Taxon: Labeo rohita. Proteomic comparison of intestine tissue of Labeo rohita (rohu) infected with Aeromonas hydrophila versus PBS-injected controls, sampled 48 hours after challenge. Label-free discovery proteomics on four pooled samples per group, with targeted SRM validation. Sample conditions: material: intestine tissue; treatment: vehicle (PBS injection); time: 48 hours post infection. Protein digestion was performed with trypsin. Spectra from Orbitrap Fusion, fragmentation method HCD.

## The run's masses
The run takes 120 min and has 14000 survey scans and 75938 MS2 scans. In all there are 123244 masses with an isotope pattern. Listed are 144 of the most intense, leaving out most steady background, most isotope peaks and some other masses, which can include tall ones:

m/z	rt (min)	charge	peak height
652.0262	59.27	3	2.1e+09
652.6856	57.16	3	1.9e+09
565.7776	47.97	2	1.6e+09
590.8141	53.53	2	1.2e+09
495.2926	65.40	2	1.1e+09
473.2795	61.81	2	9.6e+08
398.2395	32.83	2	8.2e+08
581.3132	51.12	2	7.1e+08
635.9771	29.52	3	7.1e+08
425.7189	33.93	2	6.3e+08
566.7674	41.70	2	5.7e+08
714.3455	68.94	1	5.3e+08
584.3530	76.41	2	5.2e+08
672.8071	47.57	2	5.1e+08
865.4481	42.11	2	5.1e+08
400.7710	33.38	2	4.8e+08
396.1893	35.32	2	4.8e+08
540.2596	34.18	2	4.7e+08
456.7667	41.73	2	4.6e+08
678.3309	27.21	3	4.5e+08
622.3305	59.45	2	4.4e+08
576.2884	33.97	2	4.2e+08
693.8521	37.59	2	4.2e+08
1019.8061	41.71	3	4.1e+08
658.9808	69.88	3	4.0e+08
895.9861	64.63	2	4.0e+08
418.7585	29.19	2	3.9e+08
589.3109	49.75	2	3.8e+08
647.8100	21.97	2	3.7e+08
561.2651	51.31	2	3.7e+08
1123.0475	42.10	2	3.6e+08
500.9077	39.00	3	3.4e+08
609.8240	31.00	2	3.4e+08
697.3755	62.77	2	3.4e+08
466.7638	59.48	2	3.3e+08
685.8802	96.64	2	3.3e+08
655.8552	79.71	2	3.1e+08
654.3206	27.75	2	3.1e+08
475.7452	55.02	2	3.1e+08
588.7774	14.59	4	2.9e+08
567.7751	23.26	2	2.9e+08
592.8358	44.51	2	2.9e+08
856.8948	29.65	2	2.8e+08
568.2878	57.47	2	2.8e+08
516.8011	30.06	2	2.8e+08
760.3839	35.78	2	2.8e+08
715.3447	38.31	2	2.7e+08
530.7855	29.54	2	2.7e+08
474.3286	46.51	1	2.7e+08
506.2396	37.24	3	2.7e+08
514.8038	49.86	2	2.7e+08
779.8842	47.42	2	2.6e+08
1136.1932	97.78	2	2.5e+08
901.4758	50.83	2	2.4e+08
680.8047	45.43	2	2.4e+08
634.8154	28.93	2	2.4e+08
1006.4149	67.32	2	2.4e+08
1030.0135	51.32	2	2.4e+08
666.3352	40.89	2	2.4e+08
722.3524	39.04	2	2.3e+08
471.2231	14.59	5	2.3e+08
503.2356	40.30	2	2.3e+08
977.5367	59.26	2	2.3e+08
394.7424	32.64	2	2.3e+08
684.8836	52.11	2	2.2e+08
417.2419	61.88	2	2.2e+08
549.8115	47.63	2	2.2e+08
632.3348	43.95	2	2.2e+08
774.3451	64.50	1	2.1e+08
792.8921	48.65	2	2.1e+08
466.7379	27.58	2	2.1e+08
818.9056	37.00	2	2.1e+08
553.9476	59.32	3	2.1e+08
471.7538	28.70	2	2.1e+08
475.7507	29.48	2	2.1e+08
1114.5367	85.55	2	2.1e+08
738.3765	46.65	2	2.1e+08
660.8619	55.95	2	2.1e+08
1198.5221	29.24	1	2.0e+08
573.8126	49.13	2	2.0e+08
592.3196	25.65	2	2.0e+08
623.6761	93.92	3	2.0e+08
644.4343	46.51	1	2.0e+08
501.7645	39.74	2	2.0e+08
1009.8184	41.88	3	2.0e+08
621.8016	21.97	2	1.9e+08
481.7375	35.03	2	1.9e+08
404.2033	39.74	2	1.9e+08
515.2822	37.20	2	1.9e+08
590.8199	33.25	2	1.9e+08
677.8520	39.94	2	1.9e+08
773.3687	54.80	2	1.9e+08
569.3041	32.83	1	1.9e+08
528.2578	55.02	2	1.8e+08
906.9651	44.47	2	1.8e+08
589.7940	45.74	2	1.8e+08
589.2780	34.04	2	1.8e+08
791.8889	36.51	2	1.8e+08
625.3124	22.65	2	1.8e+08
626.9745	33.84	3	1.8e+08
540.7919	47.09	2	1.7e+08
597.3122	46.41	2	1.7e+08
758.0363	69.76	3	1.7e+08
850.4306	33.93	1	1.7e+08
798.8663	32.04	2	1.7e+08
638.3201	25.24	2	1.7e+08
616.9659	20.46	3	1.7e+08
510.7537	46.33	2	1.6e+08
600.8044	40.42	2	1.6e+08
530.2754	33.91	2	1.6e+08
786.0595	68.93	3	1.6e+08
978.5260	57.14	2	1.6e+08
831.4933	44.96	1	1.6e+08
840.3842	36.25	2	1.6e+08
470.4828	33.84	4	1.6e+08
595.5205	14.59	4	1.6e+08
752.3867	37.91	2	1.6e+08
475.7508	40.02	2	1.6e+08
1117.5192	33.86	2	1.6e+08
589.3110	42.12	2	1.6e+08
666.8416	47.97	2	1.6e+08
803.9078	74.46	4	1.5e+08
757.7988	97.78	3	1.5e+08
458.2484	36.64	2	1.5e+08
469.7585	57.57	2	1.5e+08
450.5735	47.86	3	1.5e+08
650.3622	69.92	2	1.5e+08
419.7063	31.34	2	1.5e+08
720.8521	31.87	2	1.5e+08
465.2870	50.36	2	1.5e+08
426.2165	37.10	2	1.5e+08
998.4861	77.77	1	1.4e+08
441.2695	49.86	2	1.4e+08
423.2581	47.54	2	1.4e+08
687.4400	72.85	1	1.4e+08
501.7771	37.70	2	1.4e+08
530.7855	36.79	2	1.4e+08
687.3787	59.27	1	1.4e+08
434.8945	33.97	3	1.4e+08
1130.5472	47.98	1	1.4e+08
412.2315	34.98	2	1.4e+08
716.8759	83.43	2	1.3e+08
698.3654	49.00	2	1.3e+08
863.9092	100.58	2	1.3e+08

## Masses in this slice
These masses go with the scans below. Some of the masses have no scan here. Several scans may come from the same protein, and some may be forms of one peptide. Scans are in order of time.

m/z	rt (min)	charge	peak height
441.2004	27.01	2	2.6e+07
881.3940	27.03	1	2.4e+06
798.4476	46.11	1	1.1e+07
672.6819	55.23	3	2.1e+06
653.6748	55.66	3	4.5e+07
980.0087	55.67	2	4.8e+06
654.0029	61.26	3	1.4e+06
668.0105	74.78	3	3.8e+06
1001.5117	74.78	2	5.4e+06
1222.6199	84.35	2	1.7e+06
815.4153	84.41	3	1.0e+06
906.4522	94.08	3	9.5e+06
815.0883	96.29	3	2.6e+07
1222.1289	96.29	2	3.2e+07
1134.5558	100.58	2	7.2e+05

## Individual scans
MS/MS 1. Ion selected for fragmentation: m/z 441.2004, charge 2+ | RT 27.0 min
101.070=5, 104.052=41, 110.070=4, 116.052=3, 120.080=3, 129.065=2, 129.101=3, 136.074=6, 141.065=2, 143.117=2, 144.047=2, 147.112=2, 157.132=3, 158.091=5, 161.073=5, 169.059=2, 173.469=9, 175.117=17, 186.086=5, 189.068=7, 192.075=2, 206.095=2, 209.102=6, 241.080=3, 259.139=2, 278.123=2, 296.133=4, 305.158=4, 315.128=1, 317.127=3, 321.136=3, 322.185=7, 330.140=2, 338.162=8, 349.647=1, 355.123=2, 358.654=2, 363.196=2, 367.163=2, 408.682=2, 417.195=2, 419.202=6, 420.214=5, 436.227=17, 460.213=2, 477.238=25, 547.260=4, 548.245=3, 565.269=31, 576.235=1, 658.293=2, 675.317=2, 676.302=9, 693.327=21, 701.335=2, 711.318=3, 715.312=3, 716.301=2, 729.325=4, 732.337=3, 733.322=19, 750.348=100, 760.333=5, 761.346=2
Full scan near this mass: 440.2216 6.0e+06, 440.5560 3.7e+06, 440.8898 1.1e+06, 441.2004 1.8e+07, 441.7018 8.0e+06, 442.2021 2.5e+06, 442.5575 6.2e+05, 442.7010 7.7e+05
Peptide call: MGQENFR
Estimated probability: 0.99
Competing matches: none
From: Phosphorylase b kinase regulatory subunit (ROHU_015029, A0A498NR97)
Assignments: y6 750.348 | Imm-M 104.052 | y4 565.269 | y5 693.327 | y6-NH3 733.322 | y3 436.227 | y1 175.117 | y5-NH3 676.302 | y5-H2O 2+ 338.162 | b2 189.068 | y2 322.185 | y3-NH3 419.202 | Imm-Q 101.070 | y1-NH3 158.091 | a2 161.073 | GQ internal 186.086 | y2-NH3 305.158 | y4-H2O 547.260 | Imm-F 120.080 | y6-H2O 732.337 | b3 317.127 | y4-NH3 548.245 | y5-H2O 675.317 | y6-NH3 2+ 367.163 | GQE internal 315.128
Looks chimeric with: AHSVYGGGLGGSTR (3+, m/z 440.22): b2 209.102 | b3 296.133 | y3 363.196 | y4 420.214 | y5 477.238 | b8 729.325

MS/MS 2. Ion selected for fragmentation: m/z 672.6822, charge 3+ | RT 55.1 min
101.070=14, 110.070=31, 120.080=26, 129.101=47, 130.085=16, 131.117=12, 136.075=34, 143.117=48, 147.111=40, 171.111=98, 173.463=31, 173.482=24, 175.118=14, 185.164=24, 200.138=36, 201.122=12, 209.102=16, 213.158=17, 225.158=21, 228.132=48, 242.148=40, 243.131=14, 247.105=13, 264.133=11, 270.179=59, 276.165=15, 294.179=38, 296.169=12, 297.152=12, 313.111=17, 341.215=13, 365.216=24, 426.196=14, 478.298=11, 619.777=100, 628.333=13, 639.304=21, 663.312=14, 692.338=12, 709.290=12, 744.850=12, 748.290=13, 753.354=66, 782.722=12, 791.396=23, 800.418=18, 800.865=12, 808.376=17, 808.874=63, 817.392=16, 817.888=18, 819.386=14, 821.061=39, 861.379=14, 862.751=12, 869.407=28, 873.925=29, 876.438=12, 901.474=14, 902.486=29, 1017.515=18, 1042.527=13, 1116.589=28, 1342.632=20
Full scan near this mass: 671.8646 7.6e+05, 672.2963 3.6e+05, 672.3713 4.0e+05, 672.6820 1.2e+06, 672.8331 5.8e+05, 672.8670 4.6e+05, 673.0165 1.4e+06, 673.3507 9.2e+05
Peptide call: VAVLQYGNENQH(cam)QLAFK
Estimated probability: 0.70
Competing matches: none
From: Phosphorylase b kinase regulatory subunit (ROHU_015029, A0A498NR97), if the peptide is right
Assignments: b2 171.111 | y12 2+ 753.354 | y13-NH3 2+ 808.874 | b3 270.179 | a2 143.117 | y1-H2O 129.101 | y1 147.111 | LQ internal 242.148 | y2 294.179 | Imm-Y 136.075 | Imm-H 110.070 | y14 2+ 873.925 | Imm-F 120.080 | y3 365.216 | VL-CO internal 185.164 | y11 1342.632 | b14-NH3 2+ 817.888 | y13-H2O 2+ 808.376 | VL internal 213.158 | y1-NH3 130.085 | y11-NH3 2+ 663.312 | Imm-Q 101.070 | VLQ internal 341.215 | y8 1042.527 | y4 478.298

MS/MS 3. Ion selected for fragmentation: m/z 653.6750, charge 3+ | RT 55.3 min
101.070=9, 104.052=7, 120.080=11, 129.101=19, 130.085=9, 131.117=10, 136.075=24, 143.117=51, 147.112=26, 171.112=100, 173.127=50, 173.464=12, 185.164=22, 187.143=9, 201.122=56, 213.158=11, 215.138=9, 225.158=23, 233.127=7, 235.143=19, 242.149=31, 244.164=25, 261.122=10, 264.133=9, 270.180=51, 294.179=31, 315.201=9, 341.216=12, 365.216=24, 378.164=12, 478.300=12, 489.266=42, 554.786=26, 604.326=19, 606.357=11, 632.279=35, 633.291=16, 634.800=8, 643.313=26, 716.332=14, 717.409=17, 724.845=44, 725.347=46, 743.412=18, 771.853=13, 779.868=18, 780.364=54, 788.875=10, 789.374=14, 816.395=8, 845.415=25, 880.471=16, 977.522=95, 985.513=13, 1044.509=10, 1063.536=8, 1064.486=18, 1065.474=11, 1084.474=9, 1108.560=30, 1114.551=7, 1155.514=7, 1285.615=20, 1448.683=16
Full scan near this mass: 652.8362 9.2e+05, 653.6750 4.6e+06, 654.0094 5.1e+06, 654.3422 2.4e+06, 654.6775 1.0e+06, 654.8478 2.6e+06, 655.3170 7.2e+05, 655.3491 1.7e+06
Peptide call: VAVLQYGNENQHQLAFK
Estimated probability: 0.99
Competing matches: none
From: Phosphorylase b kinase regulatory subunit (ROHU_015029, A0A498NR97)
Assignments: b2 171.112 | y13-NH3 2+ 780.364 | b3 270.180 | a2 143.117 | y12 2+ isotope 725.347 | y12 2+ 724.845 | y2 294.179 | LQ internal 242.149 | y1 147.112 | y11 2+ 643.313 | y14 2+ 845.415 | Imm-Y 136.075 | y3 365.216 | VL-CO internal 185.164 | y11 1285.615 | y1-H2O 129.101 | y6 743.412 | y13-H2O 2+ 779.868 | y12 1448.683 | y12-NH3 2+ 716.332 | y13 2+ isotope 789.374 | y8 985.513 | VLQ internal 341.216 | y4 478.300 | VL internal 213.158 | Imm-F 120.080 | y5 606.357 | y13 2+ 788.875 | y1-NH3 130.085 | Imm-Q 101.070 | y11-NH3 2+ 634.800 | y9 1114.551

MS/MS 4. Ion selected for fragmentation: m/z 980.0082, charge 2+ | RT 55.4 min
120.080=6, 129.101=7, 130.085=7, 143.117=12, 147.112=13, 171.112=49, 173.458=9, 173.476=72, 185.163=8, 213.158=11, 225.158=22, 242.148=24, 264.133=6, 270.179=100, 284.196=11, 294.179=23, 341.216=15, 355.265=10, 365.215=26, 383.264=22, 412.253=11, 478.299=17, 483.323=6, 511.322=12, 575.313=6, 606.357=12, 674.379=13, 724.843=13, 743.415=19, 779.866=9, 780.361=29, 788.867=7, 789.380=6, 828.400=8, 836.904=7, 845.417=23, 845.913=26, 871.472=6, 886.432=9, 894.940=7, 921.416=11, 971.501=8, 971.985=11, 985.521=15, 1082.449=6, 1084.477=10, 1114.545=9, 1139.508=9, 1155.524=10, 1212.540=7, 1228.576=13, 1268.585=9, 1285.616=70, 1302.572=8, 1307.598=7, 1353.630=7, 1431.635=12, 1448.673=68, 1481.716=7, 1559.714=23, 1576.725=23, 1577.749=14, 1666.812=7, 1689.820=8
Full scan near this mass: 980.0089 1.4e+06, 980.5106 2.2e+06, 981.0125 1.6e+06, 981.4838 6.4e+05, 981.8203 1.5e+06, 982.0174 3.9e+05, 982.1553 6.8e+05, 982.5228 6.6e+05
Same neutral mass as scan 3, in a different charge state and at about the same time. The peaks in common include scan 3's y6, y8, y9, y11, y12, y12 2+, y13 2+ and y14 2+.
Peptide call: VAVLQYGNENQHQLAFK
Estimated probability: 0.99
Competing matches: none
From: Phosphorylase b kinase regulatory subunit (ROHU_015029, A0A498NR97)
Assignments: b3 270.179 | y11 1285.616 | y12 1448.673 | b2 171.112 | y13-NH3 2+ 780.361 | y14 2+ isotope 845.913 | y3 365.215 | LQ internal 242.148 | y2 294.179 | y13-NH3 1559.714 | y14 2+ 845.417 | y13 1576.725 | b4 383.264 | y6 743.415 | y4 478.299 | VLQ internal 341.216 | y8 985.521 | b14-NH3 1577.749 | b6 674.379 | y12 2+ 724.843 | y1 147.112 | b5 511.322 | a2 143.117 | y5 606.357 | y12-NH3 1431.635 | AVLQ internal 412.253 | AVL internal 284.196 | VL internal 213.158 | a4 355.265 | y13-H2O 2+ 779.866 | y11-NH3 1268.585 | y9 1114.545 | y15-NH3 2+ 886.432 | y14 1689.820 | precursor-NH3 2+ 971.501 | VL-CO internal 185.163 | y15 2+ 894.940 | y13 2+ 788.867 | b13 1481.716 | y14-NH3 2+ 836.904 | b12 1353.630 | y1-NH3 130.085 | y1-H2O 129.101 | y7 871.472 | a5 483.323 | Imm-F 120.080 | b14-NH3 2+ 789.380

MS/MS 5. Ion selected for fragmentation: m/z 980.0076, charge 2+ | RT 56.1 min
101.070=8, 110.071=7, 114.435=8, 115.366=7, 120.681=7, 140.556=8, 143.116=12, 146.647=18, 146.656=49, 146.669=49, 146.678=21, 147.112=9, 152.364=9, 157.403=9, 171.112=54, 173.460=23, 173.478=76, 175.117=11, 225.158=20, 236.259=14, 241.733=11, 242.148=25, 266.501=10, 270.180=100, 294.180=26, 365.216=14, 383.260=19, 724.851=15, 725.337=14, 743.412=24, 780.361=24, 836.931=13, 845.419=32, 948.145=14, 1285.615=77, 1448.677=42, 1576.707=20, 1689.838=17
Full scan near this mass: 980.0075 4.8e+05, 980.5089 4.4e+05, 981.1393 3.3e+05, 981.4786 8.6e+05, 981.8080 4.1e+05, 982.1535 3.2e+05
Same precursor as scan 4. The peaks in common include scan 4's y2, y3, y6, y11, y12, y12 2+, y14 and y14 2+.
Peptide call: VAVLQYGNENQHQLAFK
Estimated probability: 0.99
Competing matches: none
From: Phosphorylase b kinase regulatory subunit (ROHU_015029, A0A498NR97)
Assignments: b3 270.180 | y11 1285.615 | b2 171.112 | y12 1448.677 | y14 2+ 845.419 | y2 294.180 | LQ internal 242.148 | y13-NH3 2+ 780.361 | y6 743.412 | b4 383.260 | y14 1689.838 | y12 2+ 724.851 | y3 365.216 | a2 143.116 | y1 147.112 | Imm-Q 101.070 | Imm-H 110.071

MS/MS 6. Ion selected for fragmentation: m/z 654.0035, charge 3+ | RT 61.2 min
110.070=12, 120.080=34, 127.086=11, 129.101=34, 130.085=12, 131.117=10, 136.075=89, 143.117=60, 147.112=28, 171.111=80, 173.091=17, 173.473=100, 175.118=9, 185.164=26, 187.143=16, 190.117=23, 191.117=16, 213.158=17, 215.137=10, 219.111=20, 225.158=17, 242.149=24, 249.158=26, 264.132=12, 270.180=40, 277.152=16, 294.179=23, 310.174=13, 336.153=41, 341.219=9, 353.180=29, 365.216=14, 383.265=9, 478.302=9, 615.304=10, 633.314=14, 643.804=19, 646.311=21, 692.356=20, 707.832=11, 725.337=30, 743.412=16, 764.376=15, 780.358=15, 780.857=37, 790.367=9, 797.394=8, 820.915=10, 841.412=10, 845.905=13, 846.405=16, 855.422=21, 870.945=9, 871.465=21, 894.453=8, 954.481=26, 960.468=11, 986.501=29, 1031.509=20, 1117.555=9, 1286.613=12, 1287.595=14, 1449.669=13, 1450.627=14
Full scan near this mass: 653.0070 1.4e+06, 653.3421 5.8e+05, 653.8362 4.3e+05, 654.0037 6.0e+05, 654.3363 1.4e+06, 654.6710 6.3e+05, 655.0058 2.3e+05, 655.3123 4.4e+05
Against scan 3, this peptide measures about 0.99 Da heavier. The peaks in common include scan 3's b2, b3, y1, y2, y3, y4 and y6. Shifted by that mass, divided by the ion's charge: that scan's y8 to 986.501, y11 to 1286.613, y11 2+ to 643.804, y12 to 1449.669, y12 2+ to 725.337.
Peptide call: VAVLQYGNEN(deam)QHQLAFK
Estimated probability: 0.90
Competing matches: none
From: Phosphorylase b kinase regulatory subunit (ROHU_015029, A0A498NR97)
Assignments: Imm-Y 136.075 | b2 171.111 | a2 143.117 | b3 270.180 | y13-NH3 2+ 780.857 | y1-H2O 129.101 | Imm-F 120.080 | y12 2+ 725.337 | y8 986.501 | y1 147.112 | VL-CO internal 185.164 | LQ internal 242.149 | y2 294.179 | y7 871.465 | AF internal 219.111 | y11 2+ 643.804 | VL internal 213.158 | AF-CO internal 191.117 | y2-NH3 277.152 | y6 743.412 | y14 2+ isotope 846.405 | y13-H2O 2+ 780.358 | y3 365.216 | y14 2+ 845.905 | y12 1449.669 | y1-NH3 130.085 | Imm-H 110.070 | y11 1286.613 | y10 2+ 615.304 | b4 383.265 | VLQ internal 341.219 | y4 478.302

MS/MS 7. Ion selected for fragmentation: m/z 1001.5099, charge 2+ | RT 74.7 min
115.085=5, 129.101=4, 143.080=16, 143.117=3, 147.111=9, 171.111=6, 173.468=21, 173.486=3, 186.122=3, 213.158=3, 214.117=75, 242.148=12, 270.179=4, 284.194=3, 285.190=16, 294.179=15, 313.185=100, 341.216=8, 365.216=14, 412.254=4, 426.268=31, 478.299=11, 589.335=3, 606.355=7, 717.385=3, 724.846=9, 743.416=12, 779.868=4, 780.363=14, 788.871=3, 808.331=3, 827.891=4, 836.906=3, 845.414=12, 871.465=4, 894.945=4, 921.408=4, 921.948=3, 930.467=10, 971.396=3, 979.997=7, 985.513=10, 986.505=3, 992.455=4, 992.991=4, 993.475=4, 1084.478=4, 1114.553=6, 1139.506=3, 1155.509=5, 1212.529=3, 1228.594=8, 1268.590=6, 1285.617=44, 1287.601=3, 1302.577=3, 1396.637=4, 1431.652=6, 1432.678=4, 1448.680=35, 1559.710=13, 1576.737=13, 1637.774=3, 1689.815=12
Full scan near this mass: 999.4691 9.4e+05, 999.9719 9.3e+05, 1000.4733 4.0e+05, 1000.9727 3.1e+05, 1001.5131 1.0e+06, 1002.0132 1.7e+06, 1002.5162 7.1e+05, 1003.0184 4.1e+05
Relative to scan 3, the neutral mass is about 43.00 Da heavier. The peaks in common include scan 3's y6, y8, y9, y11, y12, y12 2+, y13 2+ and y14 2+. Moved by the same mass: scan 3's b2 to 214.117, b3 to 313.185.
Peptide call: (carb)-VAVLQYGNENQHQLAFK
Estimated probability: 0.85
Competing matches: none
From: Phosphorylase b kinase regulatory subunit (ROHU_015029, A0A498NR97)
Assignments: b3 313.185 | b2 214.117 | y11 1285.617 | y12 1448.680 | b4 426.268 | a3 285.190 | b1 143.080 | y2 294.179 | y13-NH3 2+ 780.363 | y3 365.216 | y13-NH3 1559.710 | y13 1576.737 | LQ internal 242.148 | y6 743.416 | y14 1689.815 | y14 2+ 845.414 | y4 478.299 | y16 2+ 930.467 | y8 985.513 | y12 2+ 724.846 | y1 147.111 | VLQ internal 341.216 | y10 1228.594 | y5 606.355 | AV internal 171.111 | y12-NH3 1431.652 | y11-NH3 1268.590 | y9 1114.553 | a1 115.085 | y7 871.465 | y15 2+ 894.945 | precursor-NH3 2+ 992.991 | y1-H2O 129.101 | b12 1396.637 | y13-H2O 2+ 779.868 | AVLQ internal 412.254 | AV-CO internal 143.117 | b6 717.385 | y13 2+ 788.871 | AVL internal 284.194 | VL internal 213.158 | a2 186.122 | y16-NH3 2+ 921.948 | y5-NH3 589.335 | y14-NH3 2+ 836.906 | b14 1637.774

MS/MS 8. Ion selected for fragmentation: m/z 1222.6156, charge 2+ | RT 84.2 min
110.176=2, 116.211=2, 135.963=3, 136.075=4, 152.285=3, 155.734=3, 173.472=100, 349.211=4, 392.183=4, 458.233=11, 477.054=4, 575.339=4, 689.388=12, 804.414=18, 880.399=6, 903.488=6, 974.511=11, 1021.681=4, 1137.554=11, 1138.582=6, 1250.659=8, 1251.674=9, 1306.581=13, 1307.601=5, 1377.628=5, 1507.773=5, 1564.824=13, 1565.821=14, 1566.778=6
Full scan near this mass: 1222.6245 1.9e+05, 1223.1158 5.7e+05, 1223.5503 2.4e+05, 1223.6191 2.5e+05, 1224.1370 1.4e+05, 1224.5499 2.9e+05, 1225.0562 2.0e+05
Peptide call: YLDSTSNVGSGIIYAVN(deam)NIVTSR
Estimated probability: 0.85
Competing matches: none
From: Phosphorylase b kinase regulatory subunit (ROHU_015029, A0A498NR97)
Assignments: y7 804.414 | y15 isotope 1565.821 | y15 1564.824 | y6 689.388 | y9 974.511 | y11 isotope 1251.674 | y11 1250.659 | y8 903.488 | b8 880.399 | y14 1507.773 | y5 575.339 | Imm-Y 136.075 | b3 392.183

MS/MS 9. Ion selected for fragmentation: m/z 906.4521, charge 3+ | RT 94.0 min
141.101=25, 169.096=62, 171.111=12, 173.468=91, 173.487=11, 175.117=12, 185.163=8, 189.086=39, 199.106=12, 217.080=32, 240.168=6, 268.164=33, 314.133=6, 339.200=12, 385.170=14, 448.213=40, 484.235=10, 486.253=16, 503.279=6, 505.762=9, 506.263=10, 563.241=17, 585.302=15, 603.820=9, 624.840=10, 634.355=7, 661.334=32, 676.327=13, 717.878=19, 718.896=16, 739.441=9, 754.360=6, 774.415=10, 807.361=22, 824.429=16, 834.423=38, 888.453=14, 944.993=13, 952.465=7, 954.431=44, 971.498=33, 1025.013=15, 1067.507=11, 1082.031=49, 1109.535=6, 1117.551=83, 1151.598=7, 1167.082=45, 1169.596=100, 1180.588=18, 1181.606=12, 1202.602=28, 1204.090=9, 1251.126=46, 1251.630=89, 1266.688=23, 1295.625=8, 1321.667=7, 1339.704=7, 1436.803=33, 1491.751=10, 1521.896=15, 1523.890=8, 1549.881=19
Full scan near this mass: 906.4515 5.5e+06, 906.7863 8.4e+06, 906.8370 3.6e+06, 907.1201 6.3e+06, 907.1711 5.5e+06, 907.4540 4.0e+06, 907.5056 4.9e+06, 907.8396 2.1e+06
Peptide call: SEPAVANC(cam)IQRPVDIIFMLDGSER
Estimated probability: 0.99
Competing matches: none
From: Phosphorylase b kinase regulatory subunit (ROHU_015029, A0A498NR97)
Assignments: y22 2+ isotope 1251.630 | y19 2+ 1117.551 | PA internal 169.096 | y18 2+ 1082.031 | y22 2+ 1251.126 | y20 2+ 1167.082 | y8 954.431 | y4 448.213 | a2 189.086 | y22 3+ 834.423 | PAV internal 268.164 | b2 217.080 | y21 2+ 1202.602 | PA-CO internal 141.101 | y7 807.361 | y10 1180.588 | y5 563.241 | y14 2+ 824.429 | y17 2+ 1025.013 | y15 2+ 888.453 | b4 385.170 | y16 2+ 944.993 | y6 676.327 | AV internal 171.111 | PAVA internal 339.200 | y1 175.117 | y9 1067.507 | y13 1491.751 | b5 484.235 | y11 1295.625 | b3 314.133

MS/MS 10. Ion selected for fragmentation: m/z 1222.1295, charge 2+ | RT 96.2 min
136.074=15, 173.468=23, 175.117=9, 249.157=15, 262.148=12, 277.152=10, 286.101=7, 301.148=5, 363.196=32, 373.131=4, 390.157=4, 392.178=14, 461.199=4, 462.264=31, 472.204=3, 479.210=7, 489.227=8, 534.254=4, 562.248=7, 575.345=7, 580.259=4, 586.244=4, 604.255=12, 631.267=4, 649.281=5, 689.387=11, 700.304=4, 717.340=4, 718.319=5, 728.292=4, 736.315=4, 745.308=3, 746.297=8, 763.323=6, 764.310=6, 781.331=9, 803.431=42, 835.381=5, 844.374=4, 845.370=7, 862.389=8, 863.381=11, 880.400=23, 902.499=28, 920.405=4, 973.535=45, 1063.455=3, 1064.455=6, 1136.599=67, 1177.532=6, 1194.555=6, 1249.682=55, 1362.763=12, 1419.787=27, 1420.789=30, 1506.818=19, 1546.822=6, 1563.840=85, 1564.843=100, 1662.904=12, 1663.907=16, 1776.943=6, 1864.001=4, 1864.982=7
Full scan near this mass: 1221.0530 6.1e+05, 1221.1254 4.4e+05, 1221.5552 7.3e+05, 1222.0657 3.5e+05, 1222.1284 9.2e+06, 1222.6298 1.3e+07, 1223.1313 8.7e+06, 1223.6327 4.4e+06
Relative to scan 8, this peptide measures about 0.97 Da lighter. Recurring here: scan 8's b3, b8, y5 and y6. Shifted by that mass: scan 8's y7 to 803.431, y8 to 902.499, y9 to 973.535, y11 to 1249.682, y14 to 1506.818.
Peptide call: YLDSTSNVGSGIIYAVNNIVTSR
Estimated probability: 0.99
Competing matches: none
From: Phosphorylase b kinase regulatory subunit (ROHU_015029, A0A498NR97)
Assignments: y15 isotope 1564.843 | y15 1563.840 | y10 1136.599 | y11 1249.682 | y9 973.535 | y7 803.431 | y3 363.196 | y4 462.264 | y13 isotope 1420.789 | y8 902.499 | y13 1419.787 | b8 880.400 | y14 1506.818 | y16 isotope 1663.907 | a2 249.157 | Imm-Y 136.074 | b3 392.178 | y12 1362.763 | y16 1662.904 | y2 262.148 | y6 689.387 | b2 277.152 | y1 175.117 | b7 781.331 | b8-H2O 862.389 | b5-H2O 562.248 | y5 575.345 | b4 479.210 | b7-NH3 764.310 | y17 1776.943 | b7-H2O 763.323 | b12 1194.555 | y15-NH3 1546.822 | b12-NH3 1177.532 | b11-NH3 1064.455 | SNV internal 301.148 | b6-H2O 649.281 | b5 580.259 | b4-H2O 461.199 | STSN internal 390.157 | b11-H2O 1063.455

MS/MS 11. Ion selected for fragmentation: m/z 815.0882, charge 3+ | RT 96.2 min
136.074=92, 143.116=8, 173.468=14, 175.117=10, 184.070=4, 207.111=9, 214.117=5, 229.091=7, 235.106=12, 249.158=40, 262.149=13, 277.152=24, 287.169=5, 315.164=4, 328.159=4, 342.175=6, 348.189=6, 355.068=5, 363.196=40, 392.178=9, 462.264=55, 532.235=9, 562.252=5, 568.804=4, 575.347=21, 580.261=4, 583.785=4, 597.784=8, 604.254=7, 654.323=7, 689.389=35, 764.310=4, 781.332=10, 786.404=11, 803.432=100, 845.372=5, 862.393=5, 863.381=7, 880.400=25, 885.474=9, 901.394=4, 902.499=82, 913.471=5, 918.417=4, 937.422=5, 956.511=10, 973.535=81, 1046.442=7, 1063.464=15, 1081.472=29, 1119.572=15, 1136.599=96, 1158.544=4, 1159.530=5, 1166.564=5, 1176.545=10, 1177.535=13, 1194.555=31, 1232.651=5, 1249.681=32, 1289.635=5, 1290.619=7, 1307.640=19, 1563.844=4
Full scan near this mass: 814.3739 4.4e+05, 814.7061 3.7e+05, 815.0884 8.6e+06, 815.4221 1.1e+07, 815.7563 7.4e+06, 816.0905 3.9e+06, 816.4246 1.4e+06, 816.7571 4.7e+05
Same neutral mass as scan 10, at another charge and at about the same time. Shared peaks include scan 10's y5, y6, y7, y8, y9, y10, y11 and y15.
Peptide call: YLDSTSNVGSGIIYAVNNIVTSR
Estimated probability: 0.99
Competing matches: none
From: Phosphorylase b kinase regulatory subunit (ROHU_015029, A0A498NR97)
Assignments: y7 803.432 | y10 1136.599 | Imm-Y 136.074 | y8 902.499 | y9 973.535 | y4 462.264 | a2 249.158 | y3 363.196 | y6 689.389 | y11 1249.681 | b12 1194.555 | b11 1081.472 | b8 880.400 | b2 277.152 | y5 575.347 | b13 1307.640 | y10-NH3 1119.572 | b11-H2O 1063.464 | b12-NH3 1177.535 | y2 262.149 | YA internal 235.106 | y7-NH3 786.404 | y9-NH3 956.511 | b7 781.332 | y1 175.117 | b12-H2O 1176.545 | YA-CO internal 207.111 | y8-NH3 885.474 | b3 392.178 | NN internal 229.091 | b8-NH3 863.381 | b13-NH3 1290.619 | IYA internal 348.189 | NNI internal 342.175 | b8-H2O 862.393 | b9 937.422 | NV internal 214.117 | b13-H2O 1289.635 | a12 1166.564 | b5-H2O 562.252 | y11-NH3 1232.651 | y10 2+ 568.804 | b5 580.261 | VNN internal 328.159 | GSGI internal 315.164 | y15 1563.844 | b7-NH3 764.310

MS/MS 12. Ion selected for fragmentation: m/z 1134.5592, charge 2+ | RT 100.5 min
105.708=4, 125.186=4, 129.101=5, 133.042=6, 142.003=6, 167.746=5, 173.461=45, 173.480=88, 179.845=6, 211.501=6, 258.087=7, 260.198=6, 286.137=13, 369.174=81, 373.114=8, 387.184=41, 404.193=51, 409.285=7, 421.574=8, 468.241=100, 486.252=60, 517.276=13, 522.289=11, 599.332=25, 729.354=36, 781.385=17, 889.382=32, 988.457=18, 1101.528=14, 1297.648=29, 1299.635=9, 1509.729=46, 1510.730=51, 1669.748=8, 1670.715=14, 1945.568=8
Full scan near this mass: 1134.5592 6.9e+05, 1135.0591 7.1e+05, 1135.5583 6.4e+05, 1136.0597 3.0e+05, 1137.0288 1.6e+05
Peptide call: (carb)-IETVLC(cam)PDPVIVC(cam)PDLPC(cam)K
Estimated probability: 0.90
Competing matches: none
From: Phosphorylase b kinase regulatory subunit (ROHU_015029, A0A498NR97)
Assignments: b4-H2O 468.241 | b3-H2O 369.174 | b4 486.252 | y3 404.193 | y13 isotope 1510.730 | y13 1509.729 | b3 387.184 | y6 729.354 | y7 889.382 | y11 1297.648 | b5 599.332 | y8 988.457 | y9 1101.528 | b2 286.137 | y4 517.276 | PDPVI internal 522.289 | C(cam)PD internal 373.114 | y14 1669.748 | C(cam)P internal 258.087 | Imm-C(cam) 133.042 | a1 129.101

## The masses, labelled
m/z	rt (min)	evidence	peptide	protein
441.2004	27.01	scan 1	MGQENFR	Phosphorylase b kinase regulatory subunit (A0A498NR97)
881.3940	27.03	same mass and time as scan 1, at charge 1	MGQENFR	Phosphorylase b kinase regulatory subunit (A0A498NR97)
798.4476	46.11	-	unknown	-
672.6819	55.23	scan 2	VAVLQYGNENQH(cam)QLAFK (uncertain)	Phosphorylase b kinase regulatory subunit (A0A498NR97), if the peptide is right
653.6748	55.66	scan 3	VAVLQYGNENQHQLAFK	Phosphorylase b kinase regulatory subunit (A0A498NR97)
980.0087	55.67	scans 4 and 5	VAVLQYGNENQHQLAFK	Phosphorylase b kinase regulatory subunit (A0A498NR97)
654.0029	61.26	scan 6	VAVLQYGNEN(deam)QHQLAFK	Phosphorylase b kinase regulatory subunit (A0A498NR97)
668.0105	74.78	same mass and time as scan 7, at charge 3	(carb)-VAVLQYGNENQHQLAFK	Phosphorylase b kinase regulatory subunit (A0A498NR97)
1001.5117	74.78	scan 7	(carb)-VAVLQYGNENQHQLAFK	Phosphorylase b kinase regulatory subunit (A0A498NR97)
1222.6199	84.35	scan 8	YLDSTSNVGSGIIYAVN(deam)NIVTSR	Phosphorylase b kinase regulatory subunit (A0A498NR97)
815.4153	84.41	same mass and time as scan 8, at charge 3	YLDSTSNVGSGIIYAVN(deam)NIVTSR	Phosphorylase b kinase regulatory subunit (A0A498NR97)
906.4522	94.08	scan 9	SEPAVANC(cam)IQRPVDIIFMLDGSER	Phosphorylase b kinase regulatory subunit (A0A498NR97)
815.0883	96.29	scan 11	YLDSTSNVGSGIIYAVNNIVTSR	Phosphorylase b kinase regulatory subunit (A0A498NR97)
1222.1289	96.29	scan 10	YLDSTSNVGSGIIYAVNNIVTSR	Phosphorylase b kinase regulatory subunit (A0A498NR97)
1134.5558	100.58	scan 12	(carb)-IETVLC(cam)PDPVIVC(cam)PDLPC(cam)K	Phosphorylase b kinase regulatory subunit (A0A498NR97)

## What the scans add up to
- Scans 1, 3, 4, 5, 6, 7, 8, 9, 10, 11 and 12: 5 peptides of Phosphorylase b kinase regulatory subunit (ROHU_015029, A0A498NR97). These scans cover residues 776-825, 852-868 and 885-907 of its 1995 residues. Scan 2 may belong here too.